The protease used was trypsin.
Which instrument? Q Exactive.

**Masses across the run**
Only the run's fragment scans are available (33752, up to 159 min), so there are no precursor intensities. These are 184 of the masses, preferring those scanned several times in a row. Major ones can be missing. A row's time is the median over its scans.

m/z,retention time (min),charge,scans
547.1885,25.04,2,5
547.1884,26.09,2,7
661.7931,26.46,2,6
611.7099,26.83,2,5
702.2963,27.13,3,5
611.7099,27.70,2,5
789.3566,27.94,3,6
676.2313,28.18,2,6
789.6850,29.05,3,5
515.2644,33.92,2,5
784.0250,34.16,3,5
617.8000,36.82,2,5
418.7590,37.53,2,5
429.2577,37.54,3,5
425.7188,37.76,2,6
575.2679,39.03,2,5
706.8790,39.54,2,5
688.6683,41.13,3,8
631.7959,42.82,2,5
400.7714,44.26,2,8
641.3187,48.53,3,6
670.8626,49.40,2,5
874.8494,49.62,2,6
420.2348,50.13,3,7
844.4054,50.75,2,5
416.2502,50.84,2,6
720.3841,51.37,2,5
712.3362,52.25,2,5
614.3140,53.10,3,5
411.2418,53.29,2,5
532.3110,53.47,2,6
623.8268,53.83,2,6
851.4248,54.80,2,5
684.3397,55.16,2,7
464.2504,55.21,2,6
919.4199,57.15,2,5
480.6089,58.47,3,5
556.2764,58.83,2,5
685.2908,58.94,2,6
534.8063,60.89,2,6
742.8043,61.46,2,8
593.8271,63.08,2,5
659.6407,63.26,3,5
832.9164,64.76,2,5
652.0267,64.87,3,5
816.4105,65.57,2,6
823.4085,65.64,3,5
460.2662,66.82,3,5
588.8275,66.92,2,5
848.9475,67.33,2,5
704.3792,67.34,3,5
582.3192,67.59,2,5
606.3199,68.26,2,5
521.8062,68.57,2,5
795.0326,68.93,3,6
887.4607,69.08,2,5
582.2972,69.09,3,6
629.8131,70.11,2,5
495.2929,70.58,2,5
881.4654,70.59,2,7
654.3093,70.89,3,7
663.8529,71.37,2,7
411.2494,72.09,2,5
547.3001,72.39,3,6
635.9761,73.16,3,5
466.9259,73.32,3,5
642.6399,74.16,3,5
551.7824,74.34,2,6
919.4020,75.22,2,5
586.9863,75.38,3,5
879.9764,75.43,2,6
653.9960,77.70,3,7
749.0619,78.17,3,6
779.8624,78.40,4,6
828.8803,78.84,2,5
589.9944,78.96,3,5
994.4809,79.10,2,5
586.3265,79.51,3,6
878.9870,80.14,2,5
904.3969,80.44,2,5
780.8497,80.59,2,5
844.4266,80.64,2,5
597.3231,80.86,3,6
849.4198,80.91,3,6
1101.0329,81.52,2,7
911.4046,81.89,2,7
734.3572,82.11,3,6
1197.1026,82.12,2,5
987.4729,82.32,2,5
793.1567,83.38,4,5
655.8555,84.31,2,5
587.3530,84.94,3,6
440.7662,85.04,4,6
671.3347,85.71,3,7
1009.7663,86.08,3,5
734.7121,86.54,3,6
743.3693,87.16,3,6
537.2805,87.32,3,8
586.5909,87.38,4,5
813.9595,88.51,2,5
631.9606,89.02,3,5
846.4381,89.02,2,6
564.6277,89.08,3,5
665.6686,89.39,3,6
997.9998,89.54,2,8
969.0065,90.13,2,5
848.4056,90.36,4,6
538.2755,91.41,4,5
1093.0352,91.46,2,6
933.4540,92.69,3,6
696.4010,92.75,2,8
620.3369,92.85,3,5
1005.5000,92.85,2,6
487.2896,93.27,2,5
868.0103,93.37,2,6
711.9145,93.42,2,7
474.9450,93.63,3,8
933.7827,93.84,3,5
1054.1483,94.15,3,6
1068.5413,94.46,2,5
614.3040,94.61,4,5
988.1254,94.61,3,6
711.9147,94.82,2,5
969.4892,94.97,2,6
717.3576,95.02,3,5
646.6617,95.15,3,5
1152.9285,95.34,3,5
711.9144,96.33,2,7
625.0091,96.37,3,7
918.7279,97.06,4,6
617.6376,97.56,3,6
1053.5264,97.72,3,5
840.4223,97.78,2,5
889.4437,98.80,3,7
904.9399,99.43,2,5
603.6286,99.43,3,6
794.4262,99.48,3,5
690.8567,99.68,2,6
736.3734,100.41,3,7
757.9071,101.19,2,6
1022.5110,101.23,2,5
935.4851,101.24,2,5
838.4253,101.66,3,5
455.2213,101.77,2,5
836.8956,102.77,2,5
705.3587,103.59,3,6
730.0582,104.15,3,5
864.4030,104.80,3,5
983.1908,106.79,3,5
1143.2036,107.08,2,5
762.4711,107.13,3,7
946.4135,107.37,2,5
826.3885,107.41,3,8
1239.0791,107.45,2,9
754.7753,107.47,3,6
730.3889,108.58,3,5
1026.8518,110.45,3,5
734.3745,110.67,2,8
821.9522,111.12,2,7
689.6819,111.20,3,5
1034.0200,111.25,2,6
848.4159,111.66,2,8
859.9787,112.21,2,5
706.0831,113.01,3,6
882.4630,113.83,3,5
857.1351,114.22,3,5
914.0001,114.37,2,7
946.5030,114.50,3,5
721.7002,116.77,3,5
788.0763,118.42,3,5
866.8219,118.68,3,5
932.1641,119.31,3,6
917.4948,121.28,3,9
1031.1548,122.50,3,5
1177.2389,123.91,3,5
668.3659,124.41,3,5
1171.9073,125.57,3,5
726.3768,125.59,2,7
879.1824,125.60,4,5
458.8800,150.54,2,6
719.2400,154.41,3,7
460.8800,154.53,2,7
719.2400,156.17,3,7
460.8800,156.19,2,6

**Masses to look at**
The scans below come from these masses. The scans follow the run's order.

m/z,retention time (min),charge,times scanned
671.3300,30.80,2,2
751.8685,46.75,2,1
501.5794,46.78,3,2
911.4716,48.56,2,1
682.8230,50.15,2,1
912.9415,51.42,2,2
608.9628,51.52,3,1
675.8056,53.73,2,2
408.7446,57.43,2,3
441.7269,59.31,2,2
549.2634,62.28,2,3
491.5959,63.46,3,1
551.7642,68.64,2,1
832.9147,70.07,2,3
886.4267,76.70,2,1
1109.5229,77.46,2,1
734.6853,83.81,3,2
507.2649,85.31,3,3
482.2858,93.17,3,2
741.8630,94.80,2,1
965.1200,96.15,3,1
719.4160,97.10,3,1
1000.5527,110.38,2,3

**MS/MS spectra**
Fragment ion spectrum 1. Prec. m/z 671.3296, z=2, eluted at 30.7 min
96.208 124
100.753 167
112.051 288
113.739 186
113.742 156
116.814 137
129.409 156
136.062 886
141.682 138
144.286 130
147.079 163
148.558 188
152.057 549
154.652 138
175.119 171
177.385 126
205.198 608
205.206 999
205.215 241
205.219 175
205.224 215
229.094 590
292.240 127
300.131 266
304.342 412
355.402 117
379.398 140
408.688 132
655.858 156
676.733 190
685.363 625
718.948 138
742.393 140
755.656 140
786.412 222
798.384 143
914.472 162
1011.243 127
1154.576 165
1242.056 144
Peak assignments: 175.119 -> y1; 685.363 -> y6; 786.412 -> y7; 914.472 -> y8; 229.094 -> b2; 300.131 -> b3
Assignment: NNAQQTPNDLAR
Conf.: almost certain, 99%

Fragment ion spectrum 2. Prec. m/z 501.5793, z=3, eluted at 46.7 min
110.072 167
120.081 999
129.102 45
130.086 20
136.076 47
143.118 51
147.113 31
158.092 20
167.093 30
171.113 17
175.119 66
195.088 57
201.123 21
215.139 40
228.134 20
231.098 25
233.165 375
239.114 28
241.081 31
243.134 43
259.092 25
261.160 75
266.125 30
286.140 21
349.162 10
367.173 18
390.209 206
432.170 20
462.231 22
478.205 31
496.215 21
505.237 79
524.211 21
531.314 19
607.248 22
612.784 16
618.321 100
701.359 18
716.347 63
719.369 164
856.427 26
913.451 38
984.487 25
Peak assignments: 175.119 -> y1; 505.237 -> y5; 618.321 -> y6; 719.369 -> y7; 856.427 -> y8; 913.451 -> y9; 984.487 -> y10; 261.160 -> b2; 158.092 -> y1-17; 701.359 -> y7-18; 612.784 -> y12-18(2+); 233.165 -> a2; 167.093 -> internal-GH-28; 195.088 -> internal-GH; 215.139 -> internal-TI; 231.098 -> internal-EE-28; 239.114 -> internal-HT; 241.081 -> internal-EE-18; 243.134 -> internal-LE; 259.092 -> internal-EE; 266.125 -> internal-AGH; 286.140 -> internal-IDG; 367.173 -> internal-AGHT; 110.072 -> H immonium; 120.081 -> F immonium
Assignment: FLEEAGHTIDGGTR
Conf.: almost certain, 99%

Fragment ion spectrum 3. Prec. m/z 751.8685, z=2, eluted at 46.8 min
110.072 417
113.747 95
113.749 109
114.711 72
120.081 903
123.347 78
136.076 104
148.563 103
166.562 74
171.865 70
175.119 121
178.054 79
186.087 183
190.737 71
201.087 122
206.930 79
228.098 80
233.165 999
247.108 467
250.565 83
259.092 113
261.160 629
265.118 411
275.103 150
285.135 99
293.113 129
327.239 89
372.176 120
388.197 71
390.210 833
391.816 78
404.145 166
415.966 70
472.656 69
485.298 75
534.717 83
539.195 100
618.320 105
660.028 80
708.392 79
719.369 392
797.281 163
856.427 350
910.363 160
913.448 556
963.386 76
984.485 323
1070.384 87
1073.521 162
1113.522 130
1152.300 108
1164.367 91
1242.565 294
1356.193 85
The same neutral mass as scan 2, in a different charge state and at about the same time. Shared peaks include scan 2's b2, y1, y6, y7, y8, y9 and y10.
Peak assignments: 175.119 -> y1; 390.210 -> y4; 618.320 -> y6; 719.369 -> y7; 856.427 -> y8; 913.448 -> y9; 984.485 -> y10; 1242.565 -> y12; 261.160 -> b2; 1113.522 -> b10; 233.165 -> a2; 201.087 -> internal-EA; 259.092 -> internal-EE; 372.176 -> internal-LEE; 110.072 -> H immonium; 120.081 -> F immonium
Assignment: FLEEAGHTIDGGTR
Conf.: almost certain, 99%

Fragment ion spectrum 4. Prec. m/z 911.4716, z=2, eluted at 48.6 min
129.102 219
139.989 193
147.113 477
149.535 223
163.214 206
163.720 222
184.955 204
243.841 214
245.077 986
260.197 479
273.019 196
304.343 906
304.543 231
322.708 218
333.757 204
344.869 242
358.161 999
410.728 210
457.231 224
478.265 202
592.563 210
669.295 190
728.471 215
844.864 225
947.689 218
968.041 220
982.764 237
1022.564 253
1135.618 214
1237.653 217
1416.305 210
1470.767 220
Peak assignments: 147.113 -> y1; 260.197 -> y2; 1022.564 -> y9; 1237.653 -> y11; 245.077 -> b2; 358.161 -> b3; 457.231 -> b4; 129.102 -> y1-18
Assignment: DELVQSQHEQSPAIIK
Conf.: highly likely, 90%

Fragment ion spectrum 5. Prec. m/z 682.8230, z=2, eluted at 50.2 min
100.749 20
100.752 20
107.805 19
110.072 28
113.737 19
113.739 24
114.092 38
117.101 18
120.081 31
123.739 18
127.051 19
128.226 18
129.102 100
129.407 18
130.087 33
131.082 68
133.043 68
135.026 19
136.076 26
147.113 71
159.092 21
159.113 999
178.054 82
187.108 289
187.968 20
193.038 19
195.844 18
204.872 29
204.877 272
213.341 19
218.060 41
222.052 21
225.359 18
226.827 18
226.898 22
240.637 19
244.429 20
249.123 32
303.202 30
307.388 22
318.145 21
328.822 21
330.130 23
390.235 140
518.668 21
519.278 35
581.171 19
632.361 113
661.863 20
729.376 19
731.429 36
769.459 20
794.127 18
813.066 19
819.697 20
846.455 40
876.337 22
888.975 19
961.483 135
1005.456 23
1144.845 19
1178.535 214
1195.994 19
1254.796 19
Peak assignments: 147.113 -> y1; 303.202 -> y3; 390.235 -> y4; 519.278 -> y5; 632.361 -> y6; 731.429 -> y7; 846.455 -> y8; 961.483 -> y9; 1178.535 -> y11; 187.108 -> b2; 129.102 -> y1-18; 130.087 -> y1-17; 159.113 -> a2; 218.060 -> internal-GC[+57.0215]; 330.130 -> internal-DDV; 133.043 -> C(cam) immonium
Assignment: SVGC[+57.0215]DDVLESGVK
Conf.: almost certain, 99%

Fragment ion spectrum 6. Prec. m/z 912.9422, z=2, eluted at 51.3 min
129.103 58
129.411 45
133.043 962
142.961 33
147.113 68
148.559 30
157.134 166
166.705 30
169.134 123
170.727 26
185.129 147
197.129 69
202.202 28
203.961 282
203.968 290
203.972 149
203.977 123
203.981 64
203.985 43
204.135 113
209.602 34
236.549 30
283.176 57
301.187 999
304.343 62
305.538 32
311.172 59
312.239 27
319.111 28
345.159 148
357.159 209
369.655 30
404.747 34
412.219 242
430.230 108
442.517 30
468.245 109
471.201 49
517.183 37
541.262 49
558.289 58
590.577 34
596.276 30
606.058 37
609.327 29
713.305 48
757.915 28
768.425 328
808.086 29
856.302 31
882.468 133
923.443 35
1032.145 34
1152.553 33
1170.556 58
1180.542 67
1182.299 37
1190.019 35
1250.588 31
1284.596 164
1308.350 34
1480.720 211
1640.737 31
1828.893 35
Peak assignments: 147.113 -> y1; 204.135 -> y2; 301.187 -> y3; 430.230 -> y4; 558.289 -> y5; 768.425 -> y7; 882.468 -> y8; 1170.556 -> y10; 1284.596 -> y11; 1480.720 -> y13; 185.129 -> b2; 345.159 -> b3; 129.103 -> y1-18; 283.176 -> y3-18; 412.219 -> y4-18; 541.262 -> y5-17; 1152.553 -> y10-18; 157.134 -> a2; 169.134 -> internal-PV-28; 197.129 -> internal-PV; 311.172 -> internal-PVN; 357.159 -> internal-C[+57.0215]PV; 468.245 -> internal-PIQE; 471.201 -> internal-C[+57.0215]PVN; 517.183 -> internal-NC[+57.0215]QN; 713.305 -> internal-PVNC[+57.0215]QN; 133.043 -> C(cam) immonium
Assignment: AIC[+57.0215]PVNC[+57.0215]QNPIQEPGK
Conf.: almost certain, 99%

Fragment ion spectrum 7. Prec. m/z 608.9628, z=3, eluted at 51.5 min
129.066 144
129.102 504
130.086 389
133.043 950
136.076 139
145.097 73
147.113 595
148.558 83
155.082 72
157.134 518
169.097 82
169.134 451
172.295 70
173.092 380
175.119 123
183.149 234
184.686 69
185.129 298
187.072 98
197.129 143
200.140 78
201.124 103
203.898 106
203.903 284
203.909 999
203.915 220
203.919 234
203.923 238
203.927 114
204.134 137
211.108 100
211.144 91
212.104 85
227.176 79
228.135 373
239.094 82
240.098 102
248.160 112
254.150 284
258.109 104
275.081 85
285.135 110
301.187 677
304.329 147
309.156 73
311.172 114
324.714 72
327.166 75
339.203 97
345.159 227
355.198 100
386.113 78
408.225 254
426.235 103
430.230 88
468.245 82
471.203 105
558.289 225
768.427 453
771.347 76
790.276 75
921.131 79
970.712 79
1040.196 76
The same neutral mass as scan 6, in a different charge state and at about the same time. Recurring here: scan 6's b2, b3, y1, y2, y3, y4, y5 and y7.
Peak assignments: 147.113 -> y1; 204.134 -> y2; 301.187 -> y3; 430.230 -> y4; 558.289 -> y5; 768.427 -> y7; 185.129 -> b2; 345.159 -> b3; 129.102 -> y1-18; 130.086 -> y1-17; 157.134 -> a2; 311.172 -> internal-PVN; 339.203 -> internal-PIQ; 468.245 -> internal-PIQE; 471.203 -> internal-C[+57.0215]PVN; 133.043 -> C(cam) immonium
Assignment: AIC[+57.0215]PVNC[+57.0215]QNPIQEPGK
Conf.: almost certain, 99%

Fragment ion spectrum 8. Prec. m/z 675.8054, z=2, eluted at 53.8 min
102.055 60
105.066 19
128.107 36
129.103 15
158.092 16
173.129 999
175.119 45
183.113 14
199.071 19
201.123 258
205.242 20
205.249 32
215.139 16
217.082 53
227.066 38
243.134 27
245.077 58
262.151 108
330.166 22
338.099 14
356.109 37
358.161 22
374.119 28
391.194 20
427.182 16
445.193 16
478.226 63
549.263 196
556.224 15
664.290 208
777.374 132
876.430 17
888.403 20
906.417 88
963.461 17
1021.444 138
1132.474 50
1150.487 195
Peak assignments: 175.119 -> y1; 262.151 -> y2; 391.194 -> y3; 478.226 -> y4; 549.263 -> y5; 664.290 -> y6; 777.374 -> y7; 906.417 -> y8; 1021.444 -> y9; 1150.487 -> y10; 201.123 -> b2; 330.166 -> b3; 445.193 -> b4; 158.092 -> y1-17; 888.403 -> y8-18; 1132.474 -> y10-18; 183.113 -> b2-18; 427.182 -> b4-18; 556.224 -> b5-18; 173.129 -> a2; 199.071 -> internal-SE-18; 215.139 -> internal-IE-28; 217.082 -> internal-SE; 227.066 -> internal-ED-18; 243.134 -> internal-IE; 245.077 -> internal-ED; 356.109 -> internal-EDE-18; 358.161 -> internal-IED; 374.119 -> internal-EDE; 102.055 -> E immonium
Assignment: SIEDELDASESR
Conf.: almost certain, 99%

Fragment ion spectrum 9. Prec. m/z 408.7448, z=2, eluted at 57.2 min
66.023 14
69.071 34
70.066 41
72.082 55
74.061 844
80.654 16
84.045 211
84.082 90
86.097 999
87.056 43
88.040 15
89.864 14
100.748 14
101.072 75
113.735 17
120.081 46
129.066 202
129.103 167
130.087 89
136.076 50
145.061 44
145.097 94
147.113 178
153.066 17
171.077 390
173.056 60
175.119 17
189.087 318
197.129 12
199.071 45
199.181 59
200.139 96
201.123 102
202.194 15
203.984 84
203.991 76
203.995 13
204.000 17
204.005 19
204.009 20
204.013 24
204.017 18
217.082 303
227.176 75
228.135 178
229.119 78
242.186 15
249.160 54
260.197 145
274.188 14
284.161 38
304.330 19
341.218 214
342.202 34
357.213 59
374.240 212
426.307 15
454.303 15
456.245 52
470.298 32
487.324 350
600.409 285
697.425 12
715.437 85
Peak assignments: 147.113 -> y1; 260.197 -> y2; 374.240 -> y3; 487.324 -> y4; 600.409 -> y5; 715.437 -> y6; 217.082 -> b2; 129.103 -> y1-18; 130.087 -> y1-17; 242.186 -> y2-18; 357.213 -> y3-17; 470.298 -> y4-17; 697.425 -> y6-18; 199.071 -> b2-18; 74.061 -> a1; 189.087 -> a2; 199.181 -> internal-IL-28; 200.139 -> internal-LN-28; 201.123 -> internal-DI-28; 227.176 -> internal-IL; 228.135 -> internal-LN; 229.119 -> internal-DI; 341.218 -> internal-ILN; 342.202 -> internal-DIL; 454.303 -> internal-ILNL; 456.245 -> internal-DILN; 84.082 -> K-17 immonium; 86.097 -> L/I immonium; 87.056 -> N immonium; 88.040 -> D immonium
Assignment: TDILNLK
Conf.: almost certain, 98%

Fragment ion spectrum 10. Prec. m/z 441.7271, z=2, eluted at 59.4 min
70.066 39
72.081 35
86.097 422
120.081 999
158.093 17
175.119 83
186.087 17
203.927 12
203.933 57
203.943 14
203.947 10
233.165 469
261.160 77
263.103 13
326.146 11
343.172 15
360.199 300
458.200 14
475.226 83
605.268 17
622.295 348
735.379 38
Peak assignments: 175.119 -> y1; 360.199 -> y3; 475.226 -> y4; 622.295 -> y5; 735.379 -> y6; 261.160 -> b2; 158.093 -> y1-17; 343.172 -> y3-17; 458.200 -> y4-17; 605.268 -> y5-17; 233.165 -> a2; 186.087 -> internal-GQ; 263.103 -> internal-FD; 86.097 -> L/I immonium; 120.081 -> F immonium
Assignment: FLFDGQR
Conf.: almost certain, 99%

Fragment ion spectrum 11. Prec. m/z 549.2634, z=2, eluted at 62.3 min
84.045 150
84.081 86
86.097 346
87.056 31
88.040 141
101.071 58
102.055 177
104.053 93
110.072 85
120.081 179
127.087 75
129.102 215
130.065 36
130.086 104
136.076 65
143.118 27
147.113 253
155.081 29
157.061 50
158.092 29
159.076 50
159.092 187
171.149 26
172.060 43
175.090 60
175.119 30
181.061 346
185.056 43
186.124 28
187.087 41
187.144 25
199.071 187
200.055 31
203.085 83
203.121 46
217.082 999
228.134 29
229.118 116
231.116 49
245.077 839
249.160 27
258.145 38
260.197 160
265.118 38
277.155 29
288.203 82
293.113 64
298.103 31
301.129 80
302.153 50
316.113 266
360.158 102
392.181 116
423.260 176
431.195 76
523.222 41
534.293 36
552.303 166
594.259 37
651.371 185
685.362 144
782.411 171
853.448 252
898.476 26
Peak assignments: 147.113 -> y1; 260.197 -> y2; 423.260 -> y3; 552.303 -> y4; 651.371 -> y5; 782.411 -> y6; 853.448 -> y7; 245.077 -> b2; 316.113 -> b3; 129.102 -> y1-18; 130.086 -> y1-17; 534.293 -> y4-18; 298.103 -> b3-18; 88.040 -> a1; 217.082 -> a2; 175.090 -> internal-AM-28; 203.085 -> internal-AM; 203.121 -> internal-MV-28; 229.118 -> internal-VE; 231.116 -> internal-MV; 249.160 -> internal-YL-28; 265.118 -> internal-EY-28; 277.155 -> internal-YL; 293.113 -> internal-EY; 302.153 -> internal-AMV; 360.158 -> internal-MVE; 392.181 -> internal-VEY; 431.195 -> internal-EAMV; 523.222 -> internal-MVEY; 84.045 -> E-18 immonium; 84.081 -> K-17 immonium; 86.097 -> L/I immonium; 102.055 -> E immonium; 104.053 -> M immonium; 136.076 -> Y immonium
Assignment: DEAMVEYLK
Conf.: almost certain, 99%

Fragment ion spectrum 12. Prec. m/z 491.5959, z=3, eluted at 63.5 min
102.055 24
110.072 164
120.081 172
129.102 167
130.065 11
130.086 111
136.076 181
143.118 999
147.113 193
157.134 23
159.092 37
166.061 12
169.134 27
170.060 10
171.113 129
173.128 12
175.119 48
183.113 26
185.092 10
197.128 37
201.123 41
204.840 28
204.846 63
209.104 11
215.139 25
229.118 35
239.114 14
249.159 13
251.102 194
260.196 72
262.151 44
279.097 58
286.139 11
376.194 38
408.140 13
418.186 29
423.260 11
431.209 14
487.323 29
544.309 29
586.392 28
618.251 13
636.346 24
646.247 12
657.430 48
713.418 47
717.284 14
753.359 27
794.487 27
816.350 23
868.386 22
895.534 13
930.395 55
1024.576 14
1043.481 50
Peak assignments: 147.113 -> y1; 260.196 -> y2; 487.323 -> y4; 586.392 -> y5; 657.430 -> y6; 794.487 -> y7; 895.534 -> y8; 1024.576 -> y9; 171.113 -> b2; 286.139 -> b3; 816.350 -> b7; 129.102 -> y1-18; 130.086 -> y1-17; 143.118 -> a2; 201.123 -> internal-ID-28; 209.104 -> internal-HA; 229.118 -> internal-ID; 239.114 -> internal-TH; 251.102 -> internal-DY-28; 279.097 -> internal-DY; 408.140 -> internal-DYE; 102.055 -> E immonium; 110.072 -> H immonium; 136.076 -> Y immonium
Assignment: GIDYETHAVNLLK
Conf.: almost certain, 99%

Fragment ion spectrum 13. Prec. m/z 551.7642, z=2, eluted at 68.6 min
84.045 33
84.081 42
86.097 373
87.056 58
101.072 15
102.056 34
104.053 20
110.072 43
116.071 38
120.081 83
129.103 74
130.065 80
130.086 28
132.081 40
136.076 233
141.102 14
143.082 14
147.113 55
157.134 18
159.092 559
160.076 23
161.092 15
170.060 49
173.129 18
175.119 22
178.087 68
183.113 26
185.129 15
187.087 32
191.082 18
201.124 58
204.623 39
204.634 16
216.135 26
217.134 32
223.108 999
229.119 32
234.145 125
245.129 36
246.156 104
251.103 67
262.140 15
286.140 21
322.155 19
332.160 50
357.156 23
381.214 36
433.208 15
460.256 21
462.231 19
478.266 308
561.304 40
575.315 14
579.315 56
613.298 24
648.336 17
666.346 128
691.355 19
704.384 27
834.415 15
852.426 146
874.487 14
Peak assignments: 147.113 -> y1; 234.145 -> y2; 381.214 -> y3; 478.266 -> y4; 579.315 -> y5; 666.346 -> y6; 852.426 -> y7; 251.103 -> b2; 129.103 -> y1-18; 130.086 -> y1-17; 216.135 -> y2-18; 460.256 -> y4-18; 561.304 -> y5-18; 648.336 -> y6-18; 834.415 -> y7-18; 223.108 -> a2; 217.134 -> internal-PF-28; 245.129 -> internal-PF; 286.140 -> internal-STP; 332.160 -> internal-PFS; 433.208 -> internal-STPF; 84.081 -> K-17 immonium; 120.081 -> F immonium; 136.076 -> Y immonium; 159.092 -> W immonium
Assignment: SYWSTPFSK
Conf.: almost certain, 99%

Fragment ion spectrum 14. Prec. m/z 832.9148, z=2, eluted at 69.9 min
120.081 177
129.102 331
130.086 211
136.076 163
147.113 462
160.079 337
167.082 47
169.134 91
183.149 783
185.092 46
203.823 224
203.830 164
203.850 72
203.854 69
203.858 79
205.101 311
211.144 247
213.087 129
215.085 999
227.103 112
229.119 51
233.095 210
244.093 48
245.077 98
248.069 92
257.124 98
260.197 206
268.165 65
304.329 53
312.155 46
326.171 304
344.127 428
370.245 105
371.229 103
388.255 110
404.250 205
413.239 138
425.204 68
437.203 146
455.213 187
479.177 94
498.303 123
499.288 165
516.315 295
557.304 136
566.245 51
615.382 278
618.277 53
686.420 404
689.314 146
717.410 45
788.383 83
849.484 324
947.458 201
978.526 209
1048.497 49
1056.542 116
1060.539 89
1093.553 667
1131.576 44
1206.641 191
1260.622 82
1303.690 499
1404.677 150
Peak assignments: 147.113 -> y1; 260.197 -> y2; 388.255 -> y3; 516.315 -> y4; 615.382 -> y5; 686.420 -> y6; 849.484 -> y7; 978.526 -> y8; 1093.553 -> y9; 1206.641 -> y10; 1303.690 -> y11; 233.095 -> b2; 129.102 -> y1-18; 130.086 -> y1-17; 370.245 -> y3-18; 371.229 -> y3-17; 498.303 -> y4-18; 499.288 -> y4-17; 215.085 -> b2-18; 344.127 -> b3-18; 205.101 -> a2; 183.149 -> internal-PI-28; 211.144 -> internal-PI; 227.103 -> internal-EP; 229.119 -> internal-ID; 245.077 -> internal-DE; 257.124 -> internal-QQ; 326.171 -> internal-PID; 455.213 -> internal-EPID; 479.177 -> internal-DEYA; 618.277 -> internal-PIDEY; 689.314 -> internal-PIDEYA; 136.076 -> Y immonium
Assignment: MTEPIDEYAVQQLK
Conf.: almost certain, 99%

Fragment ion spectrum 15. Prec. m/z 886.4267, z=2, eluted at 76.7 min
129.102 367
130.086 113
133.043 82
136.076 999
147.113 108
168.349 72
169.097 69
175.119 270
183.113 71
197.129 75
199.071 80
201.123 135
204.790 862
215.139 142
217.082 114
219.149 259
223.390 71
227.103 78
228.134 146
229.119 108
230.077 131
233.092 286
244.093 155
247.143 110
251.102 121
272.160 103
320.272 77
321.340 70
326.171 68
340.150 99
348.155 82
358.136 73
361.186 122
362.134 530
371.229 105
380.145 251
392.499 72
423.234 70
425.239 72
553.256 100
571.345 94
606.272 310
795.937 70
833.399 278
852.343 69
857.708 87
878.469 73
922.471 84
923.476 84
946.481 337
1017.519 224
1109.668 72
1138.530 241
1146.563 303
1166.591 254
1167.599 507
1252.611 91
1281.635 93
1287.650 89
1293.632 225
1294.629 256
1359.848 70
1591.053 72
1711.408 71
Peak assignments: 147.113 -> y1; 606.272 -> y5; 833.399 -> y7; 946.481 -> y8; 1017.519 -> y9; 1146.563 -> y10; 1293.632 -> y11; 251.102 -> b2; 380.145 -> b3; 129.102 -> y1-18; 130.086 -> y1-17; 233.092 -> b2-18; 362.134 -> b3-18; 348.155 -> internal-FEA; 136.076 -> Y immonium; 1294.629 -> y11 iso1
Assignment: YSEVFEAINITNDEK
Conf.: almost certain, 99%

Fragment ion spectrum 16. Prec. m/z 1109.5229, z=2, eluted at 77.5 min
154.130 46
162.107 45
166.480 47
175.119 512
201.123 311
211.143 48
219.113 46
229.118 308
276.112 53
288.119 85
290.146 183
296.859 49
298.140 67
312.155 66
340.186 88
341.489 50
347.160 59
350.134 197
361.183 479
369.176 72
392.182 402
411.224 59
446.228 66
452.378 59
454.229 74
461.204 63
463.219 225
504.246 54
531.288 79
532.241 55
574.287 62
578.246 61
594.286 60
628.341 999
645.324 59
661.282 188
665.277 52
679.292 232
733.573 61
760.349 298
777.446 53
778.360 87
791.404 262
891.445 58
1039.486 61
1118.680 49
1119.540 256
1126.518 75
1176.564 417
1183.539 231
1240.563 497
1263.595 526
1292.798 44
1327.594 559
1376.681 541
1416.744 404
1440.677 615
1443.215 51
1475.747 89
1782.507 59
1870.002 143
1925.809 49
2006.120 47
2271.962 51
Peak assignments: 175.119 -> y1; 290.146 -> y2; 361.183 -> y3; 531.288 -> y5; 628.341 -> y6; 791.404 -> y7; 1039.486 -> y9; 1126.518 -> y10; 1183.539 -> y11; 1240.563 -> y12; 1327.594 -> y13; 1440.677 -> y14; 229.118 -> b2; 392.182 -> b3; 463.219 -> b4; 578.246 -> b5; 679.292 -> b6; 778.360 -> b7; 891.445 -> b8; 1119.540 -> y11-64; 1176.564 -> y12-64; 1263.595 -> y13-64; 1376.681 -> y14-64; 1475.747 -> y15-64; 661.282 -> b6-18; 760.349 -> b7-18; 201.123 -> a2; 288.119 -> internal-AN[+0.9840]T; 350.134 -> internal-YAN[+0.9840]; 454.229 -> internal-PGIAD
Assignment: DLYAN[+0.9840]TVLSGGSTM[+15.9949]YPGIADR
Conf.: almost certain, 99%

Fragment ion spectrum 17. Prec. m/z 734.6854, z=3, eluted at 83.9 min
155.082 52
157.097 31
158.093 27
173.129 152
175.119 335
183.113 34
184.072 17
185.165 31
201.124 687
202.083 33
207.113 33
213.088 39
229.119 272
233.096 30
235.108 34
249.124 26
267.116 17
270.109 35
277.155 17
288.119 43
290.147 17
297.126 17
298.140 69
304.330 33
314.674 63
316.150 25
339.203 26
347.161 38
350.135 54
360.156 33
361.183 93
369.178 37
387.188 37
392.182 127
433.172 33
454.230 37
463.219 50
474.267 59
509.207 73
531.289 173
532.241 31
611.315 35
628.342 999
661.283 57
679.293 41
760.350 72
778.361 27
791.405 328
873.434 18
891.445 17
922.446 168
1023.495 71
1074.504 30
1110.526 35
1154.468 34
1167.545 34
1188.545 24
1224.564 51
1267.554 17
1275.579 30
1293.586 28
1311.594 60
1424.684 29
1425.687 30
Relative to scan 16, the neutral mass is about 16.00 Da lighter. The peaks in common include scan 16's b7, b8, y1, y2, y3, y5, y6 and y7. Moved by the same mass: scan 16's y9 to 1023.495, y10 to 1110.526, y11 to 1167.545, y12 to 1224.564, y13 to 1311.594.
Peak assignments: 175.119 -> y1; 290.147 -> y2; 361.183 -> y3; 474.267 -> y4; 531.289 -> y5; 628.342 -> y6; 314.674 -> y6(2+); 791.405 -> y7; 922.446 -> y8; 1023.495 -> y9; 1110.526 -> y10; 1167.545 -> y11; 1224.564 -> y12; 1311.594 -> y13; 1424.684 -> y14; 229.119 -> b2; 392.182 -> b3; 463.219 -> b4; 679.293 -> b6; 778.361 -> b7; 891.445 -> b8; 158.093 -> y1-17; 611.315 -> y6-17; 1293.586 -> y13-18; 661.283 -> b6-18; 760.350 -> b7-18; 873.434 -> b8-18; 1074.504 -> b11-18; 201.124 -> a2; 155.082 -> internal-PG; 184.072 -> internal-SGG-18; 202.083 -> internal-SGG; 207.113 -> internal-YA-28; 233.096 -> internal-TM; 235.108 -> internal-YA; 270.109 -> internal-AN[+0.9840]T-18; 277.155 -> internal-LY; 288.119 -> internal-AN[+0.9840]T; 298.140 -> internal-N[+0.9840]TV-18; 316.150 -> internal-N[+0.9840]TV; 339.203 -> internal-PGIA; 350.135 -> internal-YAN[+0.9840]; 387.188 -> internal-AN[+0.9840]TV; 454.230 -> internal-PGIAD; 1425.687 -> y14 iso1
Assignment: DLYAN[+0.9840]TVLSGGSTMYPGIADR
Conf.: highly likely, 95%

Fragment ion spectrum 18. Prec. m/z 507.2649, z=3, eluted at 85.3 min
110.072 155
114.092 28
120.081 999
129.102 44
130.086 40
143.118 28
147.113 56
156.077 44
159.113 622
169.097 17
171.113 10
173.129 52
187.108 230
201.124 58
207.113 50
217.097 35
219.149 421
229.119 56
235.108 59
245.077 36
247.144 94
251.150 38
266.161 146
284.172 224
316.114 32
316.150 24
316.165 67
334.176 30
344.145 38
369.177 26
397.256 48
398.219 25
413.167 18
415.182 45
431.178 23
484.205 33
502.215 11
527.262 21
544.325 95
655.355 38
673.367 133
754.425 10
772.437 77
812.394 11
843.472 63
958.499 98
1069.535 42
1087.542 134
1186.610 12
Peak assignments: 147.113 -> y1; 284.172 -> y2; 397.256 -> y3; 544.325 -> y4; 673.367 -> y5; 772.437 -> y6; 843.472 -> y7; 958.499 -> y8; 1087.542 -> y9; 1186.610 -> y10; 247.144 -> b2; 334.176 -> b3; 129.102 -> y1-18; 130.086 -> y1-17; 266.161 -> y2-18; 655.355 -> y5-18; 754.425 -> y6-18; 1069.535 -> y9-18; 316.165 -> b3-18; 219.149 -> a2; 143.118 -> internal-AV-28; 159.113 -> internal-SV-28; 169.097 -> internal-SV-18; 171.113 -> internal-AV; 187.108 -> internal-SV; 201.124 -> internal-VE-28; 207.113 -> internal-FS-28; 217.097 -> internal-FS-18; 229.119 -> internal-VE; 235.108 -> internal-FS; 245.077 -> internal-ED; 251.150 -> internal-IH; 316.114 -> internal-EDA; 316.150 -> internal-SVE; 344.145 -> internal-VED; 398.219 -> internal-FIH; 415.182 -> internal-VEDA; 431.178 -> internal-SVED; 527.262 -> internal-EFIH; 110.072 -> H immonium; 120.081 -> F immonium
Assignment: VFSVEDAVEFIHK
Conf.: almost certain, 99%

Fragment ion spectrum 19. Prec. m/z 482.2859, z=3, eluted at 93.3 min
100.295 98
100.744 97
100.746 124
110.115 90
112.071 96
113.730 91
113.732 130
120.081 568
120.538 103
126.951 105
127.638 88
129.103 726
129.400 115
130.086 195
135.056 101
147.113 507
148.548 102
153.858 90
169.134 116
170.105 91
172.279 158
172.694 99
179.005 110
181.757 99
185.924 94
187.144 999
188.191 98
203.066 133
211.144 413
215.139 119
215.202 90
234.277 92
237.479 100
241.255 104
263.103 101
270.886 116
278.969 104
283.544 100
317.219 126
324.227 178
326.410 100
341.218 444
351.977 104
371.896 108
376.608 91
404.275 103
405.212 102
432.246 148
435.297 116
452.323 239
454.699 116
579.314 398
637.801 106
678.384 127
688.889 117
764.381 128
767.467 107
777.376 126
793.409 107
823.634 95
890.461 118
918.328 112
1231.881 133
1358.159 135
Peak assignments: 147.113 -> y1; 317.219 -> y3; 432.246 -> y4; 579.314 -> y5; 678.384 -> y6; 793.409 -> y7; 452.323 -> b4; 767.467 -> b7; 129.103 -> y1-18; 130.086 -> y1-17; 435.297 -> b4-17; 324.227 -> internal-IPL; 120.081 -> F immonium
Assignment: KIPLLSDVFDAVK
Conf.: almost certain, 99%

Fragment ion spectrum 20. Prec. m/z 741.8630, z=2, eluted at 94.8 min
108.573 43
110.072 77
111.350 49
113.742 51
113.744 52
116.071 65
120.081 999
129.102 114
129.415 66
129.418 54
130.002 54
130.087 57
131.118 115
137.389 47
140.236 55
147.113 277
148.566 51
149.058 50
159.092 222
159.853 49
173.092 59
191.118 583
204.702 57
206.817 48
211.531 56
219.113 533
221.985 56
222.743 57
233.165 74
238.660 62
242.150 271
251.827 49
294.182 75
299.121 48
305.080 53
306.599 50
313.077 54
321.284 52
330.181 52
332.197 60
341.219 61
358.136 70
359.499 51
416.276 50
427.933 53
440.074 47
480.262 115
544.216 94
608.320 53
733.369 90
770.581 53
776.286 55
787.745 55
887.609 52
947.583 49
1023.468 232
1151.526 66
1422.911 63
Peak assignments: 147.113 -> y1; 294.182 -> y2; 480.262 -> y3; 608.320 -> y4; 1023.468 -> y7; 1151.526 -> y8; 219.113 -> b2; 332.197 -> b3; 129.102 -> y1-18; 130.087 -> y1-17; 191.118 -> a2; 242.150 -> internal-LQ; 358.136 -> internal-NDQ; 544.216 -> internal-QWND; 120.081 -> F immonium; 159.092 -> W immonium
Assignment: AFLQWNDQWFK
Conf.: almost certain, 99%

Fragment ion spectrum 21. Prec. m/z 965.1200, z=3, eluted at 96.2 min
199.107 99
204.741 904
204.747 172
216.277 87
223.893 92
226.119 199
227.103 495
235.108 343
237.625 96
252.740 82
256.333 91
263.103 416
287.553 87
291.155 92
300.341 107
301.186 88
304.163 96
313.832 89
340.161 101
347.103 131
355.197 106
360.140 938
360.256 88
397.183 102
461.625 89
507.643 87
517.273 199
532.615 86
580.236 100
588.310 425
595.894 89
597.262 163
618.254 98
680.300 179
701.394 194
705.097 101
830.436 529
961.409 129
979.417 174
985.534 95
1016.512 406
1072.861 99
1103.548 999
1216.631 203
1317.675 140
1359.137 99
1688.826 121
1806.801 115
Peak assignments: none made
Assignment: unidentified

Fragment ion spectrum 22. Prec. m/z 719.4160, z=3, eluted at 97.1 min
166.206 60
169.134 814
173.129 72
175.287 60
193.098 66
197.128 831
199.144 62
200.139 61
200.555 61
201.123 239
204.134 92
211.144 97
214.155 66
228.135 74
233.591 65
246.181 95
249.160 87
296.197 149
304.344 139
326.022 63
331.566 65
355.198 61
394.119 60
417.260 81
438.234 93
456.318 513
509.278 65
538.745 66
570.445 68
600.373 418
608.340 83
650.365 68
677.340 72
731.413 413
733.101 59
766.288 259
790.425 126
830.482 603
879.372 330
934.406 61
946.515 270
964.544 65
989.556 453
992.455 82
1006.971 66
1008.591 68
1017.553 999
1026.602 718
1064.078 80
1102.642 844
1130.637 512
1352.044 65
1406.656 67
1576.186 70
Peak assignments: 246.181 -> y2; 456.318 -> y4; 600.373 -> y6; 731.413 -> y7; 830.482 -> y8; 1026.602 -> y10; 417.260 -> b3; 790.425 -> b6; 946.515 -> b8; 1017.553 -> b9; 509.278 -> b9(2+); 1130.637 -> b10; 1008.591 -> y10-18; 989.556 -> a9; 1102.642 -> a10; 169.134 -> internal-PV-28; 197.128 -> internal-PV; 199.144 -> internal-VV; 211.144 -> internal-IP; 228.135 -> internal-VGA; 296.197 -> internal-PVV; 355.198 -> internal-GSPL
Assignment: LFRPFEVGAIPVVMGSPLVK
Conf.: almost certain, 99%

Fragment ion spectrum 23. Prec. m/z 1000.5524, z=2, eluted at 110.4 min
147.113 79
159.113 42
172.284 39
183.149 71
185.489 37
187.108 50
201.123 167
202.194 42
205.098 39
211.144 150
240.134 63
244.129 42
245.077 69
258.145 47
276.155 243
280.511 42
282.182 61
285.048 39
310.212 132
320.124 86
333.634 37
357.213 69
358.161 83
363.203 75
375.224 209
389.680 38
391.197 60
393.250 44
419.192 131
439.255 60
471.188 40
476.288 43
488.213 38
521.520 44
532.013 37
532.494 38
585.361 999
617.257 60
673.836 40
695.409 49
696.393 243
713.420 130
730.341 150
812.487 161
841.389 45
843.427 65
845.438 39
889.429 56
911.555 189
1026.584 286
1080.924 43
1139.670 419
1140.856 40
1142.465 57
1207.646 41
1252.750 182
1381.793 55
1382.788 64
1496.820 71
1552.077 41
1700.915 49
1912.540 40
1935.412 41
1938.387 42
Peak assignments: 147.113 -> y1; 276.155 -> y2; 375.224 -> y3; 585.361 -> y5; 713.420 -> y6; 812.487 -> y7; 911.555 -> y8; 1026.584 -> y9; 1139.670 -> y10; 1252.750 -> y11; 1381.793 -> y12; 1496.820 -> y13; 1700.915 -> y15; 201.123 -> b2; 357.213 -> b4; 258.145 -> y2-18; 695.409 -> y6-18; 696.393 -> y6-17; 282.182 -> b3-18; 730.341 -> b7-18; 843.427 -> b8-18; 159.113 -> internal-SV-28; 183.149 -> internal-PI-28; 187.108 -> internal-SV; 205.098 -> internal-GF; 211.144 -> internal-PI; 244.129 -> internal-SVG; 245.077 -> internal-DE; 310.212 -> internal-PIV; 320.124 -> internal-GFD; 358.161 -> internal-DEL; 391.197 -> internal-SVGF; 419.192 -> internal-VGFD; 439.255 -> internal-PIVE; 1382.788 -> y12 iso1
Assignment: ISVGFDELLDVVQPIVEK
Conf.: almost certain, 99%

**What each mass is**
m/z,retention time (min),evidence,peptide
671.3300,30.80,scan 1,NNAQQTPNDLAR
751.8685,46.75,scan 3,FLEEAGHTIDGGTR
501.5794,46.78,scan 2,FLEEAGHTIDGGTR
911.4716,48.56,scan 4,DELVQSQHEQSPAIIK
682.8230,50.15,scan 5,SVGC[+57.0215]DDVLESGVK
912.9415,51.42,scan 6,AIC[+57.0215]PVNC[+57.0215]QNPIQEPGK
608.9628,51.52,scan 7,AIC[+57.0215]PVNC[+57.0215]QNPIQEPGK
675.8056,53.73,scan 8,SIEDELDASESR
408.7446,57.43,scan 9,TDILNLK
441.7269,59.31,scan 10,FLFDGQR
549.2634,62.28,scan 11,DEAMVEYLK
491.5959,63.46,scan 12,GIDYETHAVNLLK
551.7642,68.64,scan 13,SYWSTPFSK
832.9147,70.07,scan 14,MTEPIDEYAVQQLK
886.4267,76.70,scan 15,YSEVFEAINITNDEK
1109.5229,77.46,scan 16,DLYAN[+0.9840]TVLSGGSTM[+15.9949]YPGIADR
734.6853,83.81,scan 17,DLYAN[+0.9840]TVLSGGSTMYPGIADR
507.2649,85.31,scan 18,VFSVEDAVEFIHK
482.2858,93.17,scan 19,KIPLLSDVFDAVK
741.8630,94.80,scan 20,AFLQWNDQWFK
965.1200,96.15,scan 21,unlabelled
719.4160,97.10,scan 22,LFRPFEVGAIPVVMGSPLVK
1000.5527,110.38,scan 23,ISVGFDELLDVVQPIVEK